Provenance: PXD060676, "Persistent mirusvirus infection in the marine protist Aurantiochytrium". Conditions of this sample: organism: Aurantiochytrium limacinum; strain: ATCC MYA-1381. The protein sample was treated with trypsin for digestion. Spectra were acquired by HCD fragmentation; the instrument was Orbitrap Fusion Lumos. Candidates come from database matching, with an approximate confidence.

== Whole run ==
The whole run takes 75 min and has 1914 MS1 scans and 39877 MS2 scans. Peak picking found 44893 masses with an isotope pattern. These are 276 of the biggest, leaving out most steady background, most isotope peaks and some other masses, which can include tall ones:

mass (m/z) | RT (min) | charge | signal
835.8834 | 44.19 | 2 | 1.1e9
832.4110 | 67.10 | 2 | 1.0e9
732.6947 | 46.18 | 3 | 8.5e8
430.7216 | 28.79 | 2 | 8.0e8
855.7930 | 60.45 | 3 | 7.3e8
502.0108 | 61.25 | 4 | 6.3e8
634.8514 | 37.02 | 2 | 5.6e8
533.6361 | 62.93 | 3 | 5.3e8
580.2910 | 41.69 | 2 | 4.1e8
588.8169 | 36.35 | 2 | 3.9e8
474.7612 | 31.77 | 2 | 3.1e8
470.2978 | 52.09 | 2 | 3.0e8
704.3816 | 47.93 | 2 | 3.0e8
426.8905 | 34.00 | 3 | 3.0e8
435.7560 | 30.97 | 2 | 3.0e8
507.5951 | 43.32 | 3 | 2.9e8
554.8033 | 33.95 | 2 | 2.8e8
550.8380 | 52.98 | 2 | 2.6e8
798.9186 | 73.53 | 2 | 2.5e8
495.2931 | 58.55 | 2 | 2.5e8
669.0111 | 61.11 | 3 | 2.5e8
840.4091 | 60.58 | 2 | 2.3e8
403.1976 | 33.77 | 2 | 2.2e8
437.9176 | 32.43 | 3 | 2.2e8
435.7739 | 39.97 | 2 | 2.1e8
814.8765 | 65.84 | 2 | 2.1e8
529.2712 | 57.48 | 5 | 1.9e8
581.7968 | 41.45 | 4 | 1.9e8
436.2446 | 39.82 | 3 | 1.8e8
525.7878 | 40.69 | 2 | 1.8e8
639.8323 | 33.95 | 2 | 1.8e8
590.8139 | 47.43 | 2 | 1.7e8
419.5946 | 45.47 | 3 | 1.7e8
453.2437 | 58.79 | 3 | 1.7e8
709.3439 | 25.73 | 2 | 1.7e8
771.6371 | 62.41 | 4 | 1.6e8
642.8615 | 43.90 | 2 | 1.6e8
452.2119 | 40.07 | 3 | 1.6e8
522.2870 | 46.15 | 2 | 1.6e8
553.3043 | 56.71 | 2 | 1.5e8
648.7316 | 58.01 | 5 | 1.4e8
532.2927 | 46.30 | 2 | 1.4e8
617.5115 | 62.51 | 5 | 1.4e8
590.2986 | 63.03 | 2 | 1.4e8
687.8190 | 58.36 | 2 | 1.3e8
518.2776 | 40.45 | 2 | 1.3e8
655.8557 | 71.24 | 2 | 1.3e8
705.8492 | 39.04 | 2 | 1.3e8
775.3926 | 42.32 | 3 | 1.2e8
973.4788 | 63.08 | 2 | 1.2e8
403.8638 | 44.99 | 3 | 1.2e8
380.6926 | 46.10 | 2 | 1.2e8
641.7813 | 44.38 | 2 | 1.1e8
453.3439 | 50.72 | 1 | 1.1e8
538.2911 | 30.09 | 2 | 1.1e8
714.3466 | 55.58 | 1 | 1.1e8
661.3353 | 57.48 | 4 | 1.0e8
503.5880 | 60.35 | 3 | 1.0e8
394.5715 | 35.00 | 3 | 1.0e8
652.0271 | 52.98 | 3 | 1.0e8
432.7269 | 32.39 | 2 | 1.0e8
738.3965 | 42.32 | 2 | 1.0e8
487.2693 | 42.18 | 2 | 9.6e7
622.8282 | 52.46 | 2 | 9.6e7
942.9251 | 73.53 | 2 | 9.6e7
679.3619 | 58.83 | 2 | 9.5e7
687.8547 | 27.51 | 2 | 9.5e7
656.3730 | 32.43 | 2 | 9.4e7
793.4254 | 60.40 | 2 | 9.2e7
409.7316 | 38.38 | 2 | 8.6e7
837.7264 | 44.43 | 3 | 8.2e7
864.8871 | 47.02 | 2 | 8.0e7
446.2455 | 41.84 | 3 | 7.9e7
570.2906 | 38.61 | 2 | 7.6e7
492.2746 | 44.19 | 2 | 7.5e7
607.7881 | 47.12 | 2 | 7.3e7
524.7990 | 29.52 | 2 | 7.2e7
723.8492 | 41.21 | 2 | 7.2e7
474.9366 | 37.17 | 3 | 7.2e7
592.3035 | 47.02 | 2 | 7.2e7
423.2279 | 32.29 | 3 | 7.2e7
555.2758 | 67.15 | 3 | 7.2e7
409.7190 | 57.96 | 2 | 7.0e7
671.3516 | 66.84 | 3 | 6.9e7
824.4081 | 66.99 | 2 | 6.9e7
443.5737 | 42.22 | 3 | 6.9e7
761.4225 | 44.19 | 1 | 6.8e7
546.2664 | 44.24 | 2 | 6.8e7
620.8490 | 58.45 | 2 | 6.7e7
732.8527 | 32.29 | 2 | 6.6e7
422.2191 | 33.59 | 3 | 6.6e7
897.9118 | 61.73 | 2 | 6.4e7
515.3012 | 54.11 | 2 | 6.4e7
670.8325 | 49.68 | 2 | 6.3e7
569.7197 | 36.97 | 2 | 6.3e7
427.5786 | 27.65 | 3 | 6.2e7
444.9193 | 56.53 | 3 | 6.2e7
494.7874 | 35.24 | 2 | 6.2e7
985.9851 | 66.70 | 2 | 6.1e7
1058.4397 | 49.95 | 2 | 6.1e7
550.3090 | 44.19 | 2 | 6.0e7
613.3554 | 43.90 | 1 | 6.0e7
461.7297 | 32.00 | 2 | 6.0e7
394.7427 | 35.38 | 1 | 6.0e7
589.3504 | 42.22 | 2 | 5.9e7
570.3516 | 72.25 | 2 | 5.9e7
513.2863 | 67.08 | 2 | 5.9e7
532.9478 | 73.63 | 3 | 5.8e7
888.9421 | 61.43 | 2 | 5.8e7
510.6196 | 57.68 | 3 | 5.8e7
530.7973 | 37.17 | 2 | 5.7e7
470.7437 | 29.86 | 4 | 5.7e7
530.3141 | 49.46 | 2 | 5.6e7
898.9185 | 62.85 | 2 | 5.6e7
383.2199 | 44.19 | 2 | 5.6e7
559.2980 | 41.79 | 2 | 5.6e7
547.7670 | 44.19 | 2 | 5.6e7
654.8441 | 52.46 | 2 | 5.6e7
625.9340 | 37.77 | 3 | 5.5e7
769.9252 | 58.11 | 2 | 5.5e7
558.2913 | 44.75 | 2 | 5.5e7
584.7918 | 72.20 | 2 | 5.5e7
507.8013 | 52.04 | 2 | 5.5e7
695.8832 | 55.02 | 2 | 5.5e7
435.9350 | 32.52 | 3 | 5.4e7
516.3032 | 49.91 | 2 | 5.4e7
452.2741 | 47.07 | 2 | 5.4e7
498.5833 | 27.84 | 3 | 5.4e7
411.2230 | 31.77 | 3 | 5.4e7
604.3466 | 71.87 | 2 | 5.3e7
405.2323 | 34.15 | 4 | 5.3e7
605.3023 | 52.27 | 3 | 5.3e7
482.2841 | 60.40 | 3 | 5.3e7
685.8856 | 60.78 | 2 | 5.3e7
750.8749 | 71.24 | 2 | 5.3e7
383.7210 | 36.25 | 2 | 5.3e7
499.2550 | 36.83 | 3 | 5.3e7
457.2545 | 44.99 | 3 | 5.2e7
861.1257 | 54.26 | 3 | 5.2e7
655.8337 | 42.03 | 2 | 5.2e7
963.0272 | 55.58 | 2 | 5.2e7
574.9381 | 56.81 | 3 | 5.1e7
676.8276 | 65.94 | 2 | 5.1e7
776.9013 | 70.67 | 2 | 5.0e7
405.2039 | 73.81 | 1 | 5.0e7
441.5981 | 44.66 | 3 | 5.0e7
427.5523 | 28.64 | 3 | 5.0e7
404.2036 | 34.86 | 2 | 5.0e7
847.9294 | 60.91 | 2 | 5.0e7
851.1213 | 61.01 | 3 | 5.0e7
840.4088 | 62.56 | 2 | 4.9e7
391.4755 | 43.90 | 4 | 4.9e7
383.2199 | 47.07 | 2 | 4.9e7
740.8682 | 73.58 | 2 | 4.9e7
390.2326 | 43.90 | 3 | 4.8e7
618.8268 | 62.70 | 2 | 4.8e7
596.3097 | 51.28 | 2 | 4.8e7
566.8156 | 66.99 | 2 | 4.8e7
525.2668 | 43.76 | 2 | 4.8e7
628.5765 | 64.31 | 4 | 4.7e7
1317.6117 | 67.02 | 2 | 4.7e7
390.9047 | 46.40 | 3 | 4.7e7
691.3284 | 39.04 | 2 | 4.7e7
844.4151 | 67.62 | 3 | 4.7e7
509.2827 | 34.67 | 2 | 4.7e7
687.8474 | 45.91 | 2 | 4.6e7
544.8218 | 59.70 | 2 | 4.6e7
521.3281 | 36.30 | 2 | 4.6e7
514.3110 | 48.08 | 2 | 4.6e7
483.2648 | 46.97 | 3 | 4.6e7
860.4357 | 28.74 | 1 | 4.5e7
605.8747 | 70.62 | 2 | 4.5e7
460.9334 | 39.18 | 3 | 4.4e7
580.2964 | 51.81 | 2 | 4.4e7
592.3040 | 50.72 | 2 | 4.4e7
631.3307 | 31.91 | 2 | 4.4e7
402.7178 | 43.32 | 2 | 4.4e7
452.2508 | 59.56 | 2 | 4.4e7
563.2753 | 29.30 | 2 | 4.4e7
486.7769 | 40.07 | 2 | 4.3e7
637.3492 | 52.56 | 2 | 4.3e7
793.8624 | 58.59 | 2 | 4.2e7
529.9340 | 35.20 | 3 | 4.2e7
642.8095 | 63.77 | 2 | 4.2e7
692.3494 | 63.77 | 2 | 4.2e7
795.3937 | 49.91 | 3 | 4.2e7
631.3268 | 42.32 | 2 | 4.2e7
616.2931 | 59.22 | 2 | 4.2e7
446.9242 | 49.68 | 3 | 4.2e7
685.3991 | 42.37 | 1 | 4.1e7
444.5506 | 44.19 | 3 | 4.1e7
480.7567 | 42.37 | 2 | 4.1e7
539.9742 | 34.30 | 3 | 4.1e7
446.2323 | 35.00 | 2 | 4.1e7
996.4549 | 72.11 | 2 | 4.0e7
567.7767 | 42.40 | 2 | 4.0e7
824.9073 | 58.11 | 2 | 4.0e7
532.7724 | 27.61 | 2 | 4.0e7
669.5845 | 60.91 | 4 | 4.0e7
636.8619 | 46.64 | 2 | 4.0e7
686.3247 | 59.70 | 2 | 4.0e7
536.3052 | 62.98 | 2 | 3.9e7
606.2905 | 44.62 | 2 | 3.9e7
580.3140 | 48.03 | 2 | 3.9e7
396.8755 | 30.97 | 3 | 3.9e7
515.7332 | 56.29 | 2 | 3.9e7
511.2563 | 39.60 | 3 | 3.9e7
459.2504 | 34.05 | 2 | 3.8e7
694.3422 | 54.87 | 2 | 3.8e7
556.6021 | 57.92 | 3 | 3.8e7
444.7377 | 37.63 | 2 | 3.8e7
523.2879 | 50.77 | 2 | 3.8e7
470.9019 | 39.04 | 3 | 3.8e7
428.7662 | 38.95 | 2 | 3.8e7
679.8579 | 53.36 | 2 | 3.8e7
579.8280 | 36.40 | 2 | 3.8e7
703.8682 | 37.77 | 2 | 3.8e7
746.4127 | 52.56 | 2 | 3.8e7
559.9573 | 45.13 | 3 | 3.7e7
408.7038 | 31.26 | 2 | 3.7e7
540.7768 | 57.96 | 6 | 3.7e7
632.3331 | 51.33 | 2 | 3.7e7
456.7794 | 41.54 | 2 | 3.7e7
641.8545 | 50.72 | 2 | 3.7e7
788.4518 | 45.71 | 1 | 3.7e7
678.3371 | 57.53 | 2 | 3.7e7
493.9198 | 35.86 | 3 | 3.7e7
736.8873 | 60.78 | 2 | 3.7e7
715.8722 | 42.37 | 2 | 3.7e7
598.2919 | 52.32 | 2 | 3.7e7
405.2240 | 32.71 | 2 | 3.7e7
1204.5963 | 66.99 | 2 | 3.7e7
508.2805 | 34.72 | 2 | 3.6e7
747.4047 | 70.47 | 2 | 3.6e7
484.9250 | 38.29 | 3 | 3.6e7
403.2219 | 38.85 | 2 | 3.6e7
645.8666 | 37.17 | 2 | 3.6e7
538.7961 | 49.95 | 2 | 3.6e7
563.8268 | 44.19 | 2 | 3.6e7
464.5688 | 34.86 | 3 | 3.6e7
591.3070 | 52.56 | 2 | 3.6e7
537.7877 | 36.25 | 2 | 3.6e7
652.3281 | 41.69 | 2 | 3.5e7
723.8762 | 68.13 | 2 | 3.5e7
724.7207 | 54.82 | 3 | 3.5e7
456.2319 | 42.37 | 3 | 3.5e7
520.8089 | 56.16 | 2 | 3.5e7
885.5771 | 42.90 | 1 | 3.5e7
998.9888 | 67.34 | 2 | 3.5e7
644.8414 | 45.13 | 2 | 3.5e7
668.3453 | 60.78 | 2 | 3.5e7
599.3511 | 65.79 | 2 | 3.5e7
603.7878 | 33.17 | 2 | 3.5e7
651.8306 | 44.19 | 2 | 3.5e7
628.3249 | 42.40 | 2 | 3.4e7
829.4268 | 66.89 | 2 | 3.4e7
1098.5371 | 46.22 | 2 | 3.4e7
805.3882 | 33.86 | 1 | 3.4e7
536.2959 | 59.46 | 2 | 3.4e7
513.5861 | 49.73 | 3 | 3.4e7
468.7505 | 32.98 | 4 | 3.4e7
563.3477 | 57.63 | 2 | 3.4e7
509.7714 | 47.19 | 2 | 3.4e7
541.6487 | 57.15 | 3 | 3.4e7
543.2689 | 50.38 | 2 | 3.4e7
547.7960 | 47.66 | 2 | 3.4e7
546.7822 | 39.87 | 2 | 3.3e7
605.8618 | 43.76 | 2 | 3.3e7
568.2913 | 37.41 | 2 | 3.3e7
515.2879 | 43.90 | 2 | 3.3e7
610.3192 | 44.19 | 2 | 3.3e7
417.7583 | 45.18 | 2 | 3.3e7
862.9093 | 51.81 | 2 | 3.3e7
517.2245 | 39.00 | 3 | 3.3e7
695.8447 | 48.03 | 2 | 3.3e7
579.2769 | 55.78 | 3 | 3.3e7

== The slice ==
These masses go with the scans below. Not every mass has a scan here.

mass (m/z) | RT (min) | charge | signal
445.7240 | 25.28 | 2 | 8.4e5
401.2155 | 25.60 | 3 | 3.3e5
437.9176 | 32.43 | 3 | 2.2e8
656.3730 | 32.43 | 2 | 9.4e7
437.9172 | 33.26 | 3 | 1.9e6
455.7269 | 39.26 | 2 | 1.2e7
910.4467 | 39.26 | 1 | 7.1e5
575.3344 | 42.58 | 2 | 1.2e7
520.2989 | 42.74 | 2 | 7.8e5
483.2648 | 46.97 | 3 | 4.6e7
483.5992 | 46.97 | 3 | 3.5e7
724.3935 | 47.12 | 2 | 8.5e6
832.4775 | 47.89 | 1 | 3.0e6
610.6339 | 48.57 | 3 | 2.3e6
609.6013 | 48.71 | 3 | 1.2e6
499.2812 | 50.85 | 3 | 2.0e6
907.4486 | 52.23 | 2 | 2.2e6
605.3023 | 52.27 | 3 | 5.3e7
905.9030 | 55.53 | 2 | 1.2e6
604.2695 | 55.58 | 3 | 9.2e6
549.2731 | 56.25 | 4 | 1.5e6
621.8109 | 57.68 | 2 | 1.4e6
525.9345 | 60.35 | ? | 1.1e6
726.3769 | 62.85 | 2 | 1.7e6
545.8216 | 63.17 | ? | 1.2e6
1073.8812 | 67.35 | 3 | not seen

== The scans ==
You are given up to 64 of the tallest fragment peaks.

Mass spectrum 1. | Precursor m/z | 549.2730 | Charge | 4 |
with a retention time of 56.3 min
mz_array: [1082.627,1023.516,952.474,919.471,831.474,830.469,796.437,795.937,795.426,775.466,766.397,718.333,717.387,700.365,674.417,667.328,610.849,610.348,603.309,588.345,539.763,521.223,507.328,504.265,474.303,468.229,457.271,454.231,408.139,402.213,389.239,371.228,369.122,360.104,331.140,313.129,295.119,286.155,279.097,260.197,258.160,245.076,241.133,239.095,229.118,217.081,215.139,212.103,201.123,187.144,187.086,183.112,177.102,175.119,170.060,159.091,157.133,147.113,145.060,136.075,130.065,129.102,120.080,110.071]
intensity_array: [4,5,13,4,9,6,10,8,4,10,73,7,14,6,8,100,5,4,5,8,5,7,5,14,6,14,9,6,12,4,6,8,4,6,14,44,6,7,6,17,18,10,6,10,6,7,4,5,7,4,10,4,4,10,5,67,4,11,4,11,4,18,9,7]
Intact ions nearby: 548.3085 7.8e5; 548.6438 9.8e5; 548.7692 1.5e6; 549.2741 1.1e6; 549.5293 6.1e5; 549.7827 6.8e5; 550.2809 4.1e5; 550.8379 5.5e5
Assignments:
110.07  imm H
175.12  y1
201.12  a2
229.12  b2
457.27  y4-NH3
474.30  y4
610.35  y11^2
610.85  y11^2 M+1
674.42  y6
775.47  y7
795.94  y15^2
796.44  y15^2 M+1
1082.63  y10
Best candidate: IDEDMSNGLHGHITSLSVLR (90%)

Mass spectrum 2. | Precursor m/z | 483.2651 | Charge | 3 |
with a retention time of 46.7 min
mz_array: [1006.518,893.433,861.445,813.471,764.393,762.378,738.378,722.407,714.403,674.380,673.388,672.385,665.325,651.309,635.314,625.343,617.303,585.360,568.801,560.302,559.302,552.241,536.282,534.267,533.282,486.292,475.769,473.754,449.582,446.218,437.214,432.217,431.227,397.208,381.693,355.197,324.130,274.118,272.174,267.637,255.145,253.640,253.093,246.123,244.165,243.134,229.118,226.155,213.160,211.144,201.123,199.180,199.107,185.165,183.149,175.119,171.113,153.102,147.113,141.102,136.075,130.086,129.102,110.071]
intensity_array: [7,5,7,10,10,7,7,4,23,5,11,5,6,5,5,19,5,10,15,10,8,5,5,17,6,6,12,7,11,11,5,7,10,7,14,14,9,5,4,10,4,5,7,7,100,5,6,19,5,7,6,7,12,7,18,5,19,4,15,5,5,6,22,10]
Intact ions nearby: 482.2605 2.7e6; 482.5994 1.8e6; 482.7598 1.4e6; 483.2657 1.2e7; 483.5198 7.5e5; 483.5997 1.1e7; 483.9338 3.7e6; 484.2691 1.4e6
Assignments:
110.07  imm H
129.10  y1-H2O
130.09  y1-NH3
147.11  y1
171.11  a2
183.15  PL-CO internal
185.17  VL-CO internal
199.11  b2
201.12  VE-CO internal
211.14  PL internal
213.16  VL internal
226.16  y2-H2O
229.12  VE internal
243.13  LE internal
244.17  y2
253.09  DH internal
324.13  ADH internal
355.20  y3-H2O
397.21  PLAD internal
432.22  b8^2
437.21  LADH internal
449.58  y12^3
475.77  y8^2
486.29  y4
533.28  y9^2
534.27  PLADH internal
568.80  y10^2
585.36  y5
617.30  b6-H2O
625.34  y11^2
635.31  b6
714.40  y6
813.47  y7
Best candidate: TPLADHVEVLEPK (99%)

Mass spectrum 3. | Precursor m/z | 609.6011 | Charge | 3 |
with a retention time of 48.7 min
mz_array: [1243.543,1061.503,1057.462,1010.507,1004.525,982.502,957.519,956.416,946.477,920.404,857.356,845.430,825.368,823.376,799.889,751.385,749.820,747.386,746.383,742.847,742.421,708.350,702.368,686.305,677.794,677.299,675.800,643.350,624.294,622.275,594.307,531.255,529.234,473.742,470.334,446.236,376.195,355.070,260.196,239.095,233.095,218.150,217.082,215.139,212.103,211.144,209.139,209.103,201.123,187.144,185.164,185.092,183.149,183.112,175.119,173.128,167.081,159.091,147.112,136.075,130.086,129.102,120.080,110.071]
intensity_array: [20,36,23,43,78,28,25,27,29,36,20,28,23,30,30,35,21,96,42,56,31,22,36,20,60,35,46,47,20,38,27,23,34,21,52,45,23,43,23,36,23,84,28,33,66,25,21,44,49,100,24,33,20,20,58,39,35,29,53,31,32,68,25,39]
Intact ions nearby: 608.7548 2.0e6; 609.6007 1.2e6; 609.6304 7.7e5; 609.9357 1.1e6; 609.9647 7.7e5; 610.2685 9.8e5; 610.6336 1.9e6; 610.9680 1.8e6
Assignments:
129.10  y1-H2O
130.09  y1-NH3
147.11  y1
159.09  imm W
173.13  a2
183.11  b2-H2O
201.12  b2
218.15  y2
473.74  y9^2
531.26  y10^2
624.29  y11^2
643.35  y6
675.80  y12^2
742.42  y7
845.43  y8
857.36  y15^2
946.48  y9
1061.50  y10
Best candidate: LSEM(ox)CWDTCVGRPDAK (99%)

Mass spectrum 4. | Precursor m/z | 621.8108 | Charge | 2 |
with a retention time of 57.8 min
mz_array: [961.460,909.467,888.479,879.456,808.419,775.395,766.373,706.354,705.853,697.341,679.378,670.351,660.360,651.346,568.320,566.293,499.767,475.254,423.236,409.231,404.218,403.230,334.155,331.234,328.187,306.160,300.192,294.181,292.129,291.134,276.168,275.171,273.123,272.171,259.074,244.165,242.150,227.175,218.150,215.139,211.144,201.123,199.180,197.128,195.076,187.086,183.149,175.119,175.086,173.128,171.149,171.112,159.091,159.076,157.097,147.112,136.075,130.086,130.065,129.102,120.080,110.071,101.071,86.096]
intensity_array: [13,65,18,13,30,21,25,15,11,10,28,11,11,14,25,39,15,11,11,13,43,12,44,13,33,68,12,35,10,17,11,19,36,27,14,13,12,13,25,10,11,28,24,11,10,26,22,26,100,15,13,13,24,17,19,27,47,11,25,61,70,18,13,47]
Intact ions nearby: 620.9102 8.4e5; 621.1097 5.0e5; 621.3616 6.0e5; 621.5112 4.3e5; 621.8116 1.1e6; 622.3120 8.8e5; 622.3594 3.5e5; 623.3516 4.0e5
Assignments:
86.10  imm L/I
101.07  imm Q
120.08  imm F
129.10  y1-H2O
130.09  y1-NH3
136.08  imm Y
147.11  y1
159.09  imm W
201.12  y2-NH3
218.15  y2
275.17  y3
306.16  a2
334.16  b2
403.23  y4
566.29  y5
679.38  y6
808.42  y7
909.47  y8
Best candidate: FWTEIYQGAK (99%)

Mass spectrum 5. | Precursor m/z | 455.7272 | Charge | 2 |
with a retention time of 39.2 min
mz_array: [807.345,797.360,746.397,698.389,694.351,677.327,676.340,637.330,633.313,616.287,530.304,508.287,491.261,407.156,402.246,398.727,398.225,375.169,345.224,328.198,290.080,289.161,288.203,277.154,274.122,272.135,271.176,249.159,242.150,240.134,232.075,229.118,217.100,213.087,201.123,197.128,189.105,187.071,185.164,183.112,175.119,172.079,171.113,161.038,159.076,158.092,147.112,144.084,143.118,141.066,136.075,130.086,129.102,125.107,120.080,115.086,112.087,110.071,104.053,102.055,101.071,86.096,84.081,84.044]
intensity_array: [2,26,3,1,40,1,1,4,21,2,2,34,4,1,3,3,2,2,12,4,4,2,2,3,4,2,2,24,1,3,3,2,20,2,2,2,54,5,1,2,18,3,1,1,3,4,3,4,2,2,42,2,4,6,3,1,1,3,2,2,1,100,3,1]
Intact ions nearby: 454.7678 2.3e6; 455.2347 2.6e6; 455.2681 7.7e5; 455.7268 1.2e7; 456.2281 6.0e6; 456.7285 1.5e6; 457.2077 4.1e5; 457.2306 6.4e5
Assignments:
84.04  imm E-H2O
86.10  imm L/I
102.06  imm E
112.09  imm R-NH3
136.08  imm Y
143.12  GL-CO internal
158.09  y1-NH3
159.08  GE-CO internal
161.04  CG internal
171.11  GL internal
175.12  y1
187.07  GE internal
189.11  a2
217.10  b2
271.18  y2-NH3
274.12  b3
288.20  y2
290.08  CGE internal
328.20  y3-NH3
345.22  y3
407.16  GEYG internal
491.26  y4-NH3
508.29  y4
637.33  y5
676.34  y6-H2O
677.33  y6-NH3
694.35  y6
797.36  y7
Best candidate: LCGEYGLR (99%)

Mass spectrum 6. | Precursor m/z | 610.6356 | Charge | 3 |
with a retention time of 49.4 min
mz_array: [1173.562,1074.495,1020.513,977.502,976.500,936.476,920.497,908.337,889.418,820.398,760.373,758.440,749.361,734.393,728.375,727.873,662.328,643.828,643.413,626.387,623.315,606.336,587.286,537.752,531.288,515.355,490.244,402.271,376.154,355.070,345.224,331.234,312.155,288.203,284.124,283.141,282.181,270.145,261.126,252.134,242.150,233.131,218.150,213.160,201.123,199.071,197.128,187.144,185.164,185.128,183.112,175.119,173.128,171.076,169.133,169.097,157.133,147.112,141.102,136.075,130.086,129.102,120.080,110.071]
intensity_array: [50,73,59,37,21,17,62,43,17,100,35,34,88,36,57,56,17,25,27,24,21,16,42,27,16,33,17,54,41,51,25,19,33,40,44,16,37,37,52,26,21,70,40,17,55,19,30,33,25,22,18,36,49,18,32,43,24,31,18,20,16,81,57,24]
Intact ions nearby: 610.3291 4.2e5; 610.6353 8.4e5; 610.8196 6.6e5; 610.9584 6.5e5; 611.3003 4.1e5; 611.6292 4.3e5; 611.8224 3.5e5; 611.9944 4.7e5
Assignments:
110.07  imm H
136.08  imm Y
175.12  y1
197.13  b2-CH4SO
233.13  a2
261.13  b2
282.18  PAI internal
284.12  DPA internal
312.16  b3-CH4SO
345.22  y3
376.15  b3
537.75  y9^2
587.29  y10^2
623.32  y5
643.83  y11^2
727.87  y13^2
728.38  y13^2 M+1
760.37  y6
889.42  y7
1074.50  y9
1173.56  y10
Best candidate: M(ox)LDPAIVGQEHYDVAR (99%)

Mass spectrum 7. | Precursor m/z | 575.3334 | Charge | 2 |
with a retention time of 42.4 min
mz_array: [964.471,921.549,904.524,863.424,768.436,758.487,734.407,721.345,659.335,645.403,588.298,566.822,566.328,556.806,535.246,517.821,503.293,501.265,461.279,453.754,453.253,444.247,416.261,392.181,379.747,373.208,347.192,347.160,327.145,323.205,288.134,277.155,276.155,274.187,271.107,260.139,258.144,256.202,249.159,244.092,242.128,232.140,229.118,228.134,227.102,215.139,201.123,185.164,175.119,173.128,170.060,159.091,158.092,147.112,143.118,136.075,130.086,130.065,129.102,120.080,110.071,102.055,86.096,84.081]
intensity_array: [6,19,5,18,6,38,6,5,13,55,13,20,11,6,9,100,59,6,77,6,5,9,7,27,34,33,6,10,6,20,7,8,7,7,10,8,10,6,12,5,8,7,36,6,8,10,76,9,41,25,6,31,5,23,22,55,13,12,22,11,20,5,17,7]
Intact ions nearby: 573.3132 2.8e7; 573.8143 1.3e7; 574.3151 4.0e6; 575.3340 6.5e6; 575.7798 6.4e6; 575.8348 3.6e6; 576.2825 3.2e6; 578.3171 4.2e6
Assignments:
86.10  imm L/I
136.08  imm Y
158.09  y1-NH3
175.12  y1
201.12  a2
229.12  b2
249.16  LY-CO internal
256.20  LK(me) internal
277.16  LY internal
323.21  y5^2
379.75  y6^2
392.18  b3
416.26  y3
461.28  y7^2
503.29  y4
517.82  y8^2
566.33  prec-H2O^2
566.82  prec-NH3^2
645.40  y5
734.41  b6
758.49  y6
904.52  y7-NH3
921.55  y7
Best candidate: DLYLK(me)SIQR (90%)

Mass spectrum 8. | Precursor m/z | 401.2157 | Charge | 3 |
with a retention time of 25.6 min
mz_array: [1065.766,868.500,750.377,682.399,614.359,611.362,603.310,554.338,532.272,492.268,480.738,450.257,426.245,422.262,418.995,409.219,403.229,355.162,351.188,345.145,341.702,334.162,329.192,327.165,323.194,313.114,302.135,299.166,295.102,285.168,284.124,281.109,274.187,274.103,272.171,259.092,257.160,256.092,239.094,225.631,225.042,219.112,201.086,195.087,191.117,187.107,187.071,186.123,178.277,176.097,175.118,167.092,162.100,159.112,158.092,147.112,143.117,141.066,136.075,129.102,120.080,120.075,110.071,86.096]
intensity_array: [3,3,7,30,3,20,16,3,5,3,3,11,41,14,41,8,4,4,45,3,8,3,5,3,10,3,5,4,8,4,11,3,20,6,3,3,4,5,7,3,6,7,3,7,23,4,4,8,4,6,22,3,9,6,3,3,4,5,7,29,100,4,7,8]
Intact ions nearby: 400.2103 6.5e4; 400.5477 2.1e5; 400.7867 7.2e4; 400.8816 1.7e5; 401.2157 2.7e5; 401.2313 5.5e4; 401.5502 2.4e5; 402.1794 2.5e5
Assignments:
110.07  imm H
120.08  imm F
158.09  y1-NH3
167.09  b3-H2O^2
175.12  y1
176.10  b3^2
191.12  FA-CO internal
195.09  GH internal
201.09  AE internal
219.11  FA internal
225.63  b4^2
257.16  y2-NH3
259.09  EE internal
274.19  y2
299.17  b5^2
323.19  a3
334.16  b3-NH3
351.19  b3
403.23  y3
422.26  a4
450.26  b4
532.27  y4
603.31  y5
750.38  y6
Best candidate: RGHVFAEEVR isolated at M+2 (99%)

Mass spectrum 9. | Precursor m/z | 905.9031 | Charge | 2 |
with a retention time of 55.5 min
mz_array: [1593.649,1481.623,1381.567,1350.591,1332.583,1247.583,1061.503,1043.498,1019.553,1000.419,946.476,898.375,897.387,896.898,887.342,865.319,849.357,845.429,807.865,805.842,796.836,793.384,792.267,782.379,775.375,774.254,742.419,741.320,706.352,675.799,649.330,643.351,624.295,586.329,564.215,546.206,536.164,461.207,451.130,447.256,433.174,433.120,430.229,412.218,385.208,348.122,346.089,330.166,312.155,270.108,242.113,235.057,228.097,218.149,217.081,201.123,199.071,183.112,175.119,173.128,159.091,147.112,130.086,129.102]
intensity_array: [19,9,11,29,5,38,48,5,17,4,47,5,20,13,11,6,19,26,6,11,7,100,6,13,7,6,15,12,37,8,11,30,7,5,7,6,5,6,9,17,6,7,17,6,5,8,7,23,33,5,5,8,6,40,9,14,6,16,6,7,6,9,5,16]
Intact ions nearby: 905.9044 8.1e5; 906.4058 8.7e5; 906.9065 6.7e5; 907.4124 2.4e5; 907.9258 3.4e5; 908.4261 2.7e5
Against scan 3, the neutral mass is about 15.99 Da lighter. Shared peaks include that scan's y2, y6, y7, y8, y9, y10, y11^2 and y12^2. Moved by the same mass, divided by the ion's charge: scan 3's y15^2 to 849.36.
Assignments:
129.10  y1-H2O
130.09  y1-NH3
147.11  y1
159.09  imm W
173.13  a2
183.11  b2-H2O
199.07  SE-H2O internal
201.12  b2
217.08  SE internal
218.15  y2
235.06  MC internal
312.16  b3-H2O
330.17  b3
348.12  SEM internal
412.22  y4-H2O
430.23  y4
451.13  SEMC internal
461.21  b4
536.16  MCWD internal
546.21  b5-H2O
564.22  b5
586.33  y5
624.30  y11^2
643.35  y6
675.80  y12^2
741.32  y13^2
742.42  y7
796.84  y14-H2O^2
805.84  y14^2
845.43  y8
849.36  y15^2
865.32  b7
896.90  prec-H2O^2
897.39  prec-NH3^2
946.48  y9
1043.50  y10-H2O
1061.50  y10
1247.58  y11
1332.58  y12-H2O
1350.59  y12
1381.57  b12
1481.62  y13
1593.65  b14
Best candidate: LSEMCWDTCVGRPDAK (99%)

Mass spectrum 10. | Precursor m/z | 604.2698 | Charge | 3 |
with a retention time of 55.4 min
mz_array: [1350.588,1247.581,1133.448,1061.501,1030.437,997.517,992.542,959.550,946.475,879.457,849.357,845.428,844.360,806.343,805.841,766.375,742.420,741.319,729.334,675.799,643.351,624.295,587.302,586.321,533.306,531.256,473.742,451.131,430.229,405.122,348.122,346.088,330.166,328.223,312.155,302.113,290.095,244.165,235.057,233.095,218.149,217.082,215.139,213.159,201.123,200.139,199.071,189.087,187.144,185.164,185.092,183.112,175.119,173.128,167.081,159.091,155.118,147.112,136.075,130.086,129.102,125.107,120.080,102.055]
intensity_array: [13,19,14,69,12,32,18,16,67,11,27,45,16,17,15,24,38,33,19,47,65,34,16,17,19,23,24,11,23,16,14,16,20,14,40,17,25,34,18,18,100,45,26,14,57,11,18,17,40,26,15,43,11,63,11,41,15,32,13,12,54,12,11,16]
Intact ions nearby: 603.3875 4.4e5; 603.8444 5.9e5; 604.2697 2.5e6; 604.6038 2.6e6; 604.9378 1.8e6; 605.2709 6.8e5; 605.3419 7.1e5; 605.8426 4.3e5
The same neutral mass as scan 9, at another charge and at about the same time. Recurring here: scan 9's y10, y11, y11^2, y12, y12^2, y13^2, y14^2 and y15^2.
Assignments:
102.06  imm E
129.10  y1-H2O
130.09  y1-NH3
147.11  y1
159.09  imm W
173.13  a2
183.11  b2-H2O
189.09  SE-CO internal
199.07  SE-H2O internal
200.14  y2-H2O
201.12  b2
217.08  SE internal
218.15  y2
235.06  MC internal
290.10  CW internal
302.11  WD internal
312.16  b3-H2O
330.17  b3
348.12  SEM internal
405.12  CWD internal
430.23  y4
451.13  SEMC internal
473.74  y9^2
531.26  y10^2
624.30  y11^2
643.35  y6
675.80  y12^2
741.32  y13^2
742.42  y7
805.84  y14^2
806.34  y14^2 M+1
845.43  y8
849.36  y15^2
946.48  y9
1061.50  y10
1247.58  y11
1350.59  y12
Best candidate: LSEMCWDTCVGRPDAK (99%)

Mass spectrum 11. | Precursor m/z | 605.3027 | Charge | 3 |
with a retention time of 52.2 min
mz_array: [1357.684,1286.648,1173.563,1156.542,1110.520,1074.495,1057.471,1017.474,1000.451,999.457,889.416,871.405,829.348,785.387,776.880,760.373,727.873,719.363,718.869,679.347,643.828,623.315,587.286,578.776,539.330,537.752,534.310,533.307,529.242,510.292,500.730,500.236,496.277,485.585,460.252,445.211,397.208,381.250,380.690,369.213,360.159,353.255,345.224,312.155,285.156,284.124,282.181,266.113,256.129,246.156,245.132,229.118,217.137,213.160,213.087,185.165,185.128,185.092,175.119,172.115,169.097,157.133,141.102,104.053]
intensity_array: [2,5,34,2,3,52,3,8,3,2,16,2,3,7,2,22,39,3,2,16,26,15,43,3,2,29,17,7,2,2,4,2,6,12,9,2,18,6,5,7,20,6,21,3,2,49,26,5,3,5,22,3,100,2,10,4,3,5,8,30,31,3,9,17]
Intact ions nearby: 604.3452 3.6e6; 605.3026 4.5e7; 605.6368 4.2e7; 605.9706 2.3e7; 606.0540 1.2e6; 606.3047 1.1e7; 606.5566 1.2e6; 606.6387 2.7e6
Against scan 6, this peptide measures about 16.00 Da lighter. The peaks in common include that scan's y6, y7, y9, y9^2, y10, y10^2, y11^2 and y13^2. Shifted by that mass: scan 6's b2 to 245.13, b3 to 360.16.
Assignments:
104.05  imm M
141.10  PA-CO internal
157.13  AI-CO internal
169.10  PA internal
175.12  y1
185.09  DP-CO internal
185.13  AI internal
185.17  IV-CO internal
213.09  DP internal
213.16  IV internal
217.14  a2
229.12  LD internal
245.13  b2
246.16  y2
282.18  PAI internal
284.12  DPA internal
285.16  VGQ internal
345.22  y3
360.16  b3
380.69  y6^2
381.25  PAIV internal
397.21  LDPA internal
445.21  y7^2
460.25  y4
485.59  y13^3
500.24  y8-H2O^2
500.73  y8-NH3^2
529.24  y9-NH3^2
537.75  y9^2
578.78  y10-NH3^2
587.29  y10^2
623.32  y5
643.83  y11^2
679.35  y12^2
718.87  y13-H2O^2
719.36  y13-NH3^2
727.87  y13^2
760.37  y6
776.88  y14-NH3^2
785.39  y14^2
871.41  y7-H2O
889.42  y7
999.46  y8-H2O
1000.45  y8-NH3
1017.47  y8
1057.47  y9-NH3
1074.50  y9
1156.54  y10-NH3
1173.56  y10
1286.65  y11
1357.68  y12
Best candidate: MLDPAIVGQEHYDVAR (99%)

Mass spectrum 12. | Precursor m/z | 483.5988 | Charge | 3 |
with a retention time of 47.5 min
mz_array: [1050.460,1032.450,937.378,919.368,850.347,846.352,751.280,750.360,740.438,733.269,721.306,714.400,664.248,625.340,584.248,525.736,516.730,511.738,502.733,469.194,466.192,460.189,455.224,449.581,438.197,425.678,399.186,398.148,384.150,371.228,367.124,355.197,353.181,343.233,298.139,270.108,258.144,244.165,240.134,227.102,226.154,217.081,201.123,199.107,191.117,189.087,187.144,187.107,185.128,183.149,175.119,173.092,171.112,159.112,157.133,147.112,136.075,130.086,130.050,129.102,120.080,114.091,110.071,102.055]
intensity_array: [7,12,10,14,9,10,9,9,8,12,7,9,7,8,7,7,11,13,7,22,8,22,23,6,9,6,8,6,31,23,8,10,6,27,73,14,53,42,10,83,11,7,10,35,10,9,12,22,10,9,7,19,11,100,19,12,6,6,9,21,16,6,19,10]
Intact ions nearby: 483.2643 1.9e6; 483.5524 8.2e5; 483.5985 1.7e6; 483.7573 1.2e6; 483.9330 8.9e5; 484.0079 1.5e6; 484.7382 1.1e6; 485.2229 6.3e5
Assignments:
102.06  imm E
110.07  imm H
129.10  y1-H2O
130.09  y1-NH3
147.11  y1
171.11  a2
187.11  y3^2
199.11  b2
226.15  y2-H2O
244.17  y2
355.20  y3-H2O
449.58  y12^3
625.34  y11^2
714.40  y6
Best candidate: TPLADHVEVLEPK isolated at M+1 (90%)

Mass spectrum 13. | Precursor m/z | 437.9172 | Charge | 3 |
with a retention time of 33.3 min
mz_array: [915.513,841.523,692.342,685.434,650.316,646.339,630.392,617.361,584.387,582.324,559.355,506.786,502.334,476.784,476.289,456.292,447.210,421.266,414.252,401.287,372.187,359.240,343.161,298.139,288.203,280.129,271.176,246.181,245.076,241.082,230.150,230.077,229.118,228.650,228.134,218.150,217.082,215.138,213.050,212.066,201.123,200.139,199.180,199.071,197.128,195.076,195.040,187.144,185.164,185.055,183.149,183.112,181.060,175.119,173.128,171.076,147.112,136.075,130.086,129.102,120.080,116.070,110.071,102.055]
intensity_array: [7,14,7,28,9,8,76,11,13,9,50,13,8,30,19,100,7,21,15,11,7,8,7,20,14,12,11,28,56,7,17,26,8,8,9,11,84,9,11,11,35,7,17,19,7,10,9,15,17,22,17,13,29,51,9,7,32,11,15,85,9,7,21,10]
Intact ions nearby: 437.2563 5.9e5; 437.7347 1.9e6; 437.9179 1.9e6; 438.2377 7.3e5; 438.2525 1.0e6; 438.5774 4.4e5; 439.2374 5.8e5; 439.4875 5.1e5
Assignments:
175.12  y1
212.07  b2-H2O
213.05  b2-NH3
228.65  y4^2
230.08  b2
271.18  y2-NH3
288.20  y2
343.16  b3
359.24  y3
421.27  y8^2
456.29  y4
476.29  y9-H2O^2
476.78  y9-NH3^2
584.39  y5
685.43  y6
841.52  y8
Best candidate: DNIQGVTKPAIR (99%)

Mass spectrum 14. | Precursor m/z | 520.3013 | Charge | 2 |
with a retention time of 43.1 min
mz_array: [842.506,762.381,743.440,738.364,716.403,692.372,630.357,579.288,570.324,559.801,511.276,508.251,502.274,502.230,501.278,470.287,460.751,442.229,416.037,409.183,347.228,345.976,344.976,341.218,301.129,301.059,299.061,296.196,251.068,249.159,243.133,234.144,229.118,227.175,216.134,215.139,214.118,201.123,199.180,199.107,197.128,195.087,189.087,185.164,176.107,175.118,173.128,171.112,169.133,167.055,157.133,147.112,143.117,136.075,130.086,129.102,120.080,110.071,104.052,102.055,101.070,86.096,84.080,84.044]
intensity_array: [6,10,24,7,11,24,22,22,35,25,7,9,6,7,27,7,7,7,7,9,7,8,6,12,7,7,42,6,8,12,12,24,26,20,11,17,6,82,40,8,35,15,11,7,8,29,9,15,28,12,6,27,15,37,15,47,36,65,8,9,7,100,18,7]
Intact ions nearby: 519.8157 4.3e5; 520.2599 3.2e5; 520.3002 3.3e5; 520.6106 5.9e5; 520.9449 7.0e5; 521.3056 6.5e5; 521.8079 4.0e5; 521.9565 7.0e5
Assignments:
84.08  imm K-NH3
86.10  imm L/I
110.07  imm H
129.10  y1-H2O
130.09  y1-NH3
147.11  y1
195.09  b2
216.13  y2-H2O
234.14  y2
347.23  y3
409.18  b4
508.25  b5
579.29  b6
692.37  b7
Best candidate: HGDVVALISK isolated at M+1 (99%)

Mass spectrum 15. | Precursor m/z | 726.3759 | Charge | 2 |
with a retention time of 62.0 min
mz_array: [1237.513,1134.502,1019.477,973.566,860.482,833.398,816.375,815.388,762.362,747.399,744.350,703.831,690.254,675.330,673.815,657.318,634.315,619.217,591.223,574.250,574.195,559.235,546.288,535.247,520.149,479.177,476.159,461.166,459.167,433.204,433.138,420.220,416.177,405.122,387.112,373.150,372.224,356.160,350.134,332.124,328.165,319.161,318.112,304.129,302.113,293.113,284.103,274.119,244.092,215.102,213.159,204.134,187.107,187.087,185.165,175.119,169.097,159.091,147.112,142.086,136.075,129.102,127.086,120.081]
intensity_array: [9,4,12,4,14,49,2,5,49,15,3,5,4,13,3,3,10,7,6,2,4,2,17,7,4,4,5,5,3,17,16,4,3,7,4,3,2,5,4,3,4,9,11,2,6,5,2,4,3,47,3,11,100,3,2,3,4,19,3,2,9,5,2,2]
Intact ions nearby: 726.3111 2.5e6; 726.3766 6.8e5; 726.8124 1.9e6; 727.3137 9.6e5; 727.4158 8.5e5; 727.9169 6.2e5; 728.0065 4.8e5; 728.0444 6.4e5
Assignments:
136.08  imm Y
175.12  y1
332.12  b3-H2O
350.13  b3
420.22  y4
461.17  b4-H2O
479.18  b4
535.25  y5
574.25  b5-H2O
634.32  y6
747.40  y7
860.48  y8
973.57  y9
Best candidate: EGYEIILVDTSGR (90%)

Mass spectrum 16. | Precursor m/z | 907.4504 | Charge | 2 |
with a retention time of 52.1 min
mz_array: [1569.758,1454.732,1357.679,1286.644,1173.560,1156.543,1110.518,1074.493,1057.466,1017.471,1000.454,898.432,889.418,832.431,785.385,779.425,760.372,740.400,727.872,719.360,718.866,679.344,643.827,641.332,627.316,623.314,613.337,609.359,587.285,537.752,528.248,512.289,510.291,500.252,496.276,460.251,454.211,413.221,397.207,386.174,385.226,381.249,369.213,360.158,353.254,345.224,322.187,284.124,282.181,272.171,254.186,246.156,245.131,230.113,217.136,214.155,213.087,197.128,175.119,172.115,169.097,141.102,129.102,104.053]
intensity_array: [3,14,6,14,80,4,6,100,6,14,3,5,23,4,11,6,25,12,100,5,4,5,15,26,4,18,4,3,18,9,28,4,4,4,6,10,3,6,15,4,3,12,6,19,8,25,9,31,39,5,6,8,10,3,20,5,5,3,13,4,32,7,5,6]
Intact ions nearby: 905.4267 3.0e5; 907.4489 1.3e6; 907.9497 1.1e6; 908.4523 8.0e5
Same neutral mass as scan 11, in a different charge state and at about the same time. Shared peaks include scan 11's y10, y10^2, y11, y11^2, y12, y12^2, y13^2 and y14^2.
Assignments:
104.05  imm M
141.10  PA-CO internal
169.10  PA internal
175.12  y1
213.09  DP internal
217.14  a2
245.13  b2
246.16  y2
282.18  PAI internal
284.12  DPA internal
345.22  y3
360.16  b3
381.25  PAIV internal
397.21  LDPA internal
460.25  y4
500.25  a5
528.25  b5
537.75  y9^2
587.29  y10^2
613.34  a6
623.31  y5
641.33  b6
643.83  y11^2
679.34  y12^2
718.87  y13-H2O^2
719.36  y13-NH3^2
727.87  y13^2
740.40  b7
760.37  y6
785.39  y14^2
889.42  y7
1000.45  y8-NH3
1017.47  y8
1057.47  y9-NH3
1074.49  y9
1156.54  y10-NH3
1173.56  y10
1286.64  y11
1357.68  y12
1454.73  y13
1569.76  y14
Best candidate: MLDPAIVGQEHYDVAR (99%)

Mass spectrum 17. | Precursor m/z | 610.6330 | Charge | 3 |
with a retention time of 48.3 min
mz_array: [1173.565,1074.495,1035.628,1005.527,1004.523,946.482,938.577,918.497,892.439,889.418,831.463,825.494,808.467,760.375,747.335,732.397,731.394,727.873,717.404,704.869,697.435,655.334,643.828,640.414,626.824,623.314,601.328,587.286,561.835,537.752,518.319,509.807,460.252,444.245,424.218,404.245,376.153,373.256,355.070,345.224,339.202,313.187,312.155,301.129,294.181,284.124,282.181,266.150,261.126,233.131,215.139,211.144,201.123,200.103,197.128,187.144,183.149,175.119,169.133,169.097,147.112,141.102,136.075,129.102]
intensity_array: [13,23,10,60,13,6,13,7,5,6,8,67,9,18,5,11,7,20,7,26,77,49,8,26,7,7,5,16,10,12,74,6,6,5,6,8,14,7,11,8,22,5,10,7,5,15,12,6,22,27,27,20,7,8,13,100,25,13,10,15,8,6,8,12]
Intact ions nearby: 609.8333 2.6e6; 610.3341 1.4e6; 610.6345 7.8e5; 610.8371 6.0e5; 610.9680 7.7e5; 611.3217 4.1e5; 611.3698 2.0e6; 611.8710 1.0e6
Same precursor as scan 6. Recurring here: that scan's y6, y7, y9, y9^2, y10, y10^2, y11^2 and y13^2.
Assignments:
136.08  imm Y
175.12  y1
197.13  b2-CH4SO
233.13  a2
261.13  b2
282.18  PAI internal
284.12  DPA internal
312.16  b3-CH4SO
345.22  y3
376.15  b3
460.25  y4
537.75  y9^2
587.29  y10^2
623.31  y5
643.83  y11^2
727.87  y13^2
760.38  y6
889.42  y7
1074.50  y9
1173.57  y10
Best candidate: M(ox)LDPAIVGQEHYDVAR (99%)

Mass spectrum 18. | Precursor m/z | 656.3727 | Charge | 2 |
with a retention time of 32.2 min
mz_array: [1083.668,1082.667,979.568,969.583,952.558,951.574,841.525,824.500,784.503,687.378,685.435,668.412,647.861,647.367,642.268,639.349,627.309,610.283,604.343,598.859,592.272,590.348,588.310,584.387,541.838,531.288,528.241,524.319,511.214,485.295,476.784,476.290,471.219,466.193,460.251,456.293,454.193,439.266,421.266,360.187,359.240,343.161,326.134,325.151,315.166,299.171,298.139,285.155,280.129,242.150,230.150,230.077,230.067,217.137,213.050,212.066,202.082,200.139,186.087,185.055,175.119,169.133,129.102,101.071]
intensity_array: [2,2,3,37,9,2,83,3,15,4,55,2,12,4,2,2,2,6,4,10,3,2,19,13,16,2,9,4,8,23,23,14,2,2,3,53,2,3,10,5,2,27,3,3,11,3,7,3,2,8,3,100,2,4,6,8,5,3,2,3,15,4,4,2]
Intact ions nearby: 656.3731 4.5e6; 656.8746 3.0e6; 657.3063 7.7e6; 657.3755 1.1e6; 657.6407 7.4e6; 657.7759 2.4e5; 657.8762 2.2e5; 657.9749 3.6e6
Same neutral mass as scan 13, at another charge. Recurring here: scan 13's b3, y1, y3, y4, y5, y6, y8 and y8^2.
Assignments:
101.07  imm Q
175.12  y1
186.09  QG internal
202.08  a2
212.07  b2-H2O
213.05  b2-NH3
230.08  b2
230.15  TK internal
242.15  IQ internal
285.16  QGV internal
299.17  IQG internal
315.17  a3
325.15  b3-H2O
326.13  b3-NH3
343.16  b3
359.24  y3
421.27  y8^2
439.27  y4-NH3
454.19  b4-NH3
456.29  y4
471.22  b4
476.29  y9-H2O^2
476.78  y9-NH3^2
485.30  y9^2
511.21  b5-NH3
528.24  b5
541.84  y10^2
584.39  y5
590.35  y11-NH3^2
598.86  y11^2
610.28  b6-NH3
627.31  b6
647.37  prec-H2O^2
647.86  prec-NH3^2
668.41  y6-NH3
685.44  y6
784.50  y7
824.50  y8-NH3
841.53  y8
951.57  y9-H2O
952.56  y9-NH3
969.58  y9
1082.67  y10
1083.67  y10 M+1
Best candidate: DNIQGVTKPAIR (99%)

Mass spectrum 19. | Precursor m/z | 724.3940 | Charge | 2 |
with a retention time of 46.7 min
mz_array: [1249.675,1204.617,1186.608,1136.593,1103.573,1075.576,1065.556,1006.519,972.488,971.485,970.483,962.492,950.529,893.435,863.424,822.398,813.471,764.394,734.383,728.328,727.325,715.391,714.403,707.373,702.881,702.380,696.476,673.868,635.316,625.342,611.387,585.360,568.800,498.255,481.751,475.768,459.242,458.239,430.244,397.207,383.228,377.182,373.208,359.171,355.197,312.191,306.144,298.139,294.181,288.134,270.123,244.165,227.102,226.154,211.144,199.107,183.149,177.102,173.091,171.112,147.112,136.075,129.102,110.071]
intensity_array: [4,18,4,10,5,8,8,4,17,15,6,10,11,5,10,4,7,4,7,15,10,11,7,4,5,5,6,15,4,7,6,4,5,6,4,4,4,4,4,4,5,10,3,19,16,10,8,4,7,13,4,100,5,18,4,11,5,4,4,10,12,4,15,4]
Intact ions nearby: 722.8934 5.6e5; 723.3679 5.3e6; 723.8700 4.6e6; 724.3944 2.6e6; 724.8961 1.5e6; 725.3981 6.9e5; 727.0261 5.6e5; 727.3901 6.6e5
The same neutral mass as scan 2, in a different charge state and at about the same time. The peaks in common include scan 2's y1, y2, y5, y6, y7, y8^2, y10^2 and y11^2.
Assignments:
110.07  imm H
129.10  y1-H2O
147.11  y1
171.11  a2
183.15  PL-CO internal
199.11  b2
211.14  PL internal
226.15  y2-H2O
227.10  EP internal
244.17  y2
294.18  b3-H2O
312.19  b3
355.20  y3-H2O
373.21  y3
383.23  b4
397.21  PLAD internal
475.77  y8^2
481.75  b9^2
498.26  b5
568.80  y10^2
585.36  y5
625.34  y11^2
635.32  b6
673.87  y12^2
714.40  y6
715.39  prec-H2O^2
734.38  b7
813.47  y7
863.42  b8
950.53  y8
962.49  b9
1065.56  y9
1075.58  b10
1136.59  y10
1186.61  b11-H2O
1204.62  b11
1249.68  y11
Best candidate: TPLADHVEVLEPK (99%)

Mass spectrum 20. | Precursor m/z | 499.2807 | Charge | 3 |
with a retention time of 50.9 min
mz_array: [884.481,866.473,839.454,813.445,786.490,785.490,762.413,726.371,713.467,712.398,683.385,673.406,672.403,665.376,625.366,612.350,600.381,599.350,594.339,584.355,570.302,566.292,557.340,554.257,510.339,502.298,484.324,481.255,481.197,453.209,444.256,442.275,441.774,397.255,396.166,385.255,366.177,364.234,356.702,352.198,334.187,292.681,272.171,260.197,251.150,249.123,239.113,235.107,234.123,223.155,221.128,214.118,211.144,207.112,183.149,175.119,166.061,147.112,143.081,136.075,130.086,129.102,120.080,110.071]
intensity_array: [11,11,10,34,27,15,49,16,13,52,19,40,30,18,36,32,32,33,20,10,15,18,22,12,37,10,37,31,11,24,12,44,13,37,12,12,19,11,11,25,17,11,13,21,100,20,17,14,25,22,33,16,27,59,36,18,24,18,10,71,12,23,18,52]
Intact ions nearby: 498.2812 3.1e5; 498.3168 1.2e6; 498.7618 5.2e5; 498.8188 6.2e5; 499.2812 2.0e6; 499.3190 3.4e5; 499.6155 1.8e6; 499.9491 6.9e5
Assignments:
110.07  imm H
120.08  imm F
129.10  y1-H2O
130.09  y1-NH3
147.11  y1
223.16  a2
251.15  b2
260.20  y2
334.19  b3-H2O
352.20  b3
356.70  y6^2
364.23  IHL internal
366.18  DIH internal
397.26  y3
453.21  SDIH internal
481.26  b4-H2O
510.34  y4
584.36  a5
594.34  b5-H2O
612.35  b5
625.37  y5
665.38  b6-H2O
683.39  b6
712.40  y6
813.45  y7
866.47  y8-H2O
884.48  y8
Best candidate: IHTFLATSDIHLK (99%)

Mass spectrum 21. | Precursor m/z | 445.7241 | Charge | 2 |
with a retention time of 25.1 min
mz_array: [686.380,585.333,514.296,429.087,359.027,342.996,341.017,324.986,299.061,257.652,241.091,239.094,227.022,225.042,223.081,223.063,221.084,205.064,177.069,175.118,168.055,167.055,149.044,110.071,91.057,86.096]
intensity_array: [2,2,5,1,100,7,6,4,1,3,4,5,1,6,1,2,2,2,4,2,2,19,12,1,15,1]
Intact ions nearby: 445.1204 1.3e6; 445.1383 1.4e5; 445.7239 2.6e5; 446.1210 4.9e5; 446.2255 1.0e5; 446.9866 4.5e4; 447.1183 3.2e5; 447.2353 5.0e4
Assignments:
86.10  imm L/I
175.12  y1
177.07  a2
205.06  b2
257.65  y4^2
514.30  y4
585.33  y5
686.38  y6
Best candidate: TCTAPIER (90%)

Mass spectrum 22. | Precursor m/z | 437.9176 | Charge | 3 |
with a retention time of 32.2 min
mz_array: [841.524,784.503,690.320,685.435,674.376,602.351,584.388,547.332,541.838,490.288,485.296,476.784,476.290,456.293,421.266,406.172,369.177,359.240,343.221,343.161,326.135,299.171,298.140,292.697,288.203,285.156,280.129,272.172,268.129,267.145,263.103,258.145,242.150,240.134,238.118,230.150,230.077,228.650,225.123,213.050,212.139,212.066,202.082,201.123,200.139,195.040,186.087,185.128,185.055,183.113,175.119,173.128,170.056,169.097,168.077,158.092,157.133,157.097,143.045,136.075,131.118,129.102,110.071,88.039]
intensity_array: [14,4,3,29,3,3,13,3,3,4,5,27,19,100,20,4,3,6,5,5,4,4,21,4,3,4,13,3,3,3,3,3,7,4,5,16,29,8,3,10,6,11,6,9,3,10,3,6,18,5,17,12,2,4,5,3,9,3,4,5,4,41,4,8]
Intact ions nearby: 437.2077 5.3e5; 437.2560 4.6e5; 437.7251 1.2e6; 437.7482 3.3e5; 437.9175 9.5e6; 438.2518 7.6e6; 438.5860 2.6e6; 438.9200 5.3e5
Same neutral mass as scan 18, in a different charge state and at about the same time. The peaks in common include that scan's y4, y5, y6, y7, y8, y8^2, y9^2 and y10^2.
Assignments:
88.04  a1
129.10  GV-CO internal
157.10  GV internal
157.13  AI-CO internal
158.09  y1-NH3
169.10  PA internal
173.13  VT-CO internal
175.12  y1
183.11  VT-H2O internal
185.13  AI internal
186.09  QG internal
201.12  VT internal
202.08  a2
212.07  b2-H2O
212.14  TK-H2O internal
213.05  b2-NH3
228.65  y4^2
230.08  b2
230.15  TK internal
240.13  GVT-H2O internal
242.15  IQ internal
258.15  GVT internal
285.16  QGV internal
288.20  y2
292.70  y5^2
299.17  IQG internal
326.14  b3-NH3
343.16  b3
343.22  y6^2
359.24  y3
421.27  y8^2
456.29  y4
476.29  y9-H2O^2
476.78  y9-NH3^2
485.30  y9^2
541.84  y10^2
584.39  y5
685.44  y6
784.50  y7
841.52  y8
Best candidate: DNIQGVTKPAIR (99%)

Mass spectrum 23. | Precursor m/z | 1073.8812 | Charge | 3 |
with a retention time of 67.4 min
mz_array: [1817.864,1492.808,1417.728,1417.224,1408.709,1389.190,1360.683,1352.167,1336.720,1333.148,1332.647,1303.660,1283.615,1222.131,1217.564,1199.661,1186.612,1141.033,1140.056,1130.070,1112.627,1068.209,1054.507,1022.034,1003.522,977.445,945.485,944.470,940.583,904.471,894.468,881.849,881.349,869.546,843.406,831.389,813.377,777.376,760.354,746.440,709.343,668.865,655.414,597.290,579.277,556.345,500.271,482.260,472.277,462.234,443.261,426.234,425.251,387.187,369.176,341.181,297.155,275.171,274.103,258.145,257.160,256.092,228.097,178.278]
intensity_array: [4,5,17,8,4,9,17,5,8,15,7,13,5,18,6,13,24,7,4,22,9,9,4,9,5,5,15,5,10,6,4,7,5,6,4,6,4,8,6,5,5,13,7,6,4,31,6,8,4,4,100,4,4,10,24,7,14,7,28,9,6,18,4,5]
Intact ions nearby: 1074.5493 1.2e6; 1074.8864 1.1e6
Assignments: no assignments
Best candidate: no confident match

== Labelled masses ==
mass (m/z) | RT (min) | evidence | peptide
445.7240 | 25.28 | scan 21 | TCTAPIER
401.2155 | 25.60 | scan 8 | RGHVFAEEVR isolated at M+2
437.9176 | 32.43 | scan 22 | DNIQGVTKPAIR
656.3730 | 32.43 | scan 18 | DNIQGVTKPAIR
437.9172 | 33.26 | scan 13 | DNIQGVTKPAIR
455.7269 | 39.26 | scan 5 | LCGEYGLR
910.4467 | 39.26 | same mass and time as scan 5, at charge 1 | LCGEYGLR
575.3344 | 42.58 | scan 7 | DLYLK(me)SIQR
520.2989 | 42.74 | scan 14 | HGDVVALISK isolated at M+1
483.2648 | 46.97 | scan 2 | TPLADHVEVLEPK
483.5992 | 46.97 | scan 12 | TPLADHVEVLEPK isolated at M+1
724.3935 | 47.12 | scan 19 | TPLADHVEVLEPK
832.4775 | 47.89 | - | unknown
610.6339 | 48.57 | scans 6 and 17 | M(ox)LDPAIVGQEHYDVAR
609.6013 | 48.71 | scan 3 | LSEM(ox)CWDTCVGRPDAK
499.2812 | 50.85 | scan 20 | IHTFLATSDIHLK
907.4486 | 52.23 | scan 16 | MLDPAIVGQEHYDVAR
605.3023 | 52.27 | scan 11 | MLDPAIVGQEHYDVAR
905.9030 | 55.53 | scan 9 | LSEMCWDTCVGRPDAK
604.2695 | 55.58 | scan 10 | LSEMCWDTCVGRPDAK
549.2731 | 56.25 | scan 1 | IDEDMSNGLHGHITSLSVLR
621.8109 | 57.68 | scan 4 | FWTEIYQGAK
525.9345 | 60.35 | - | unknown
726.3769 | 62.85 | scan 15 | EGYEIILVDTSGR
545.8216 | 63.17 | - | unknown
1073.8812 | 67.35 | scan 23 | unknown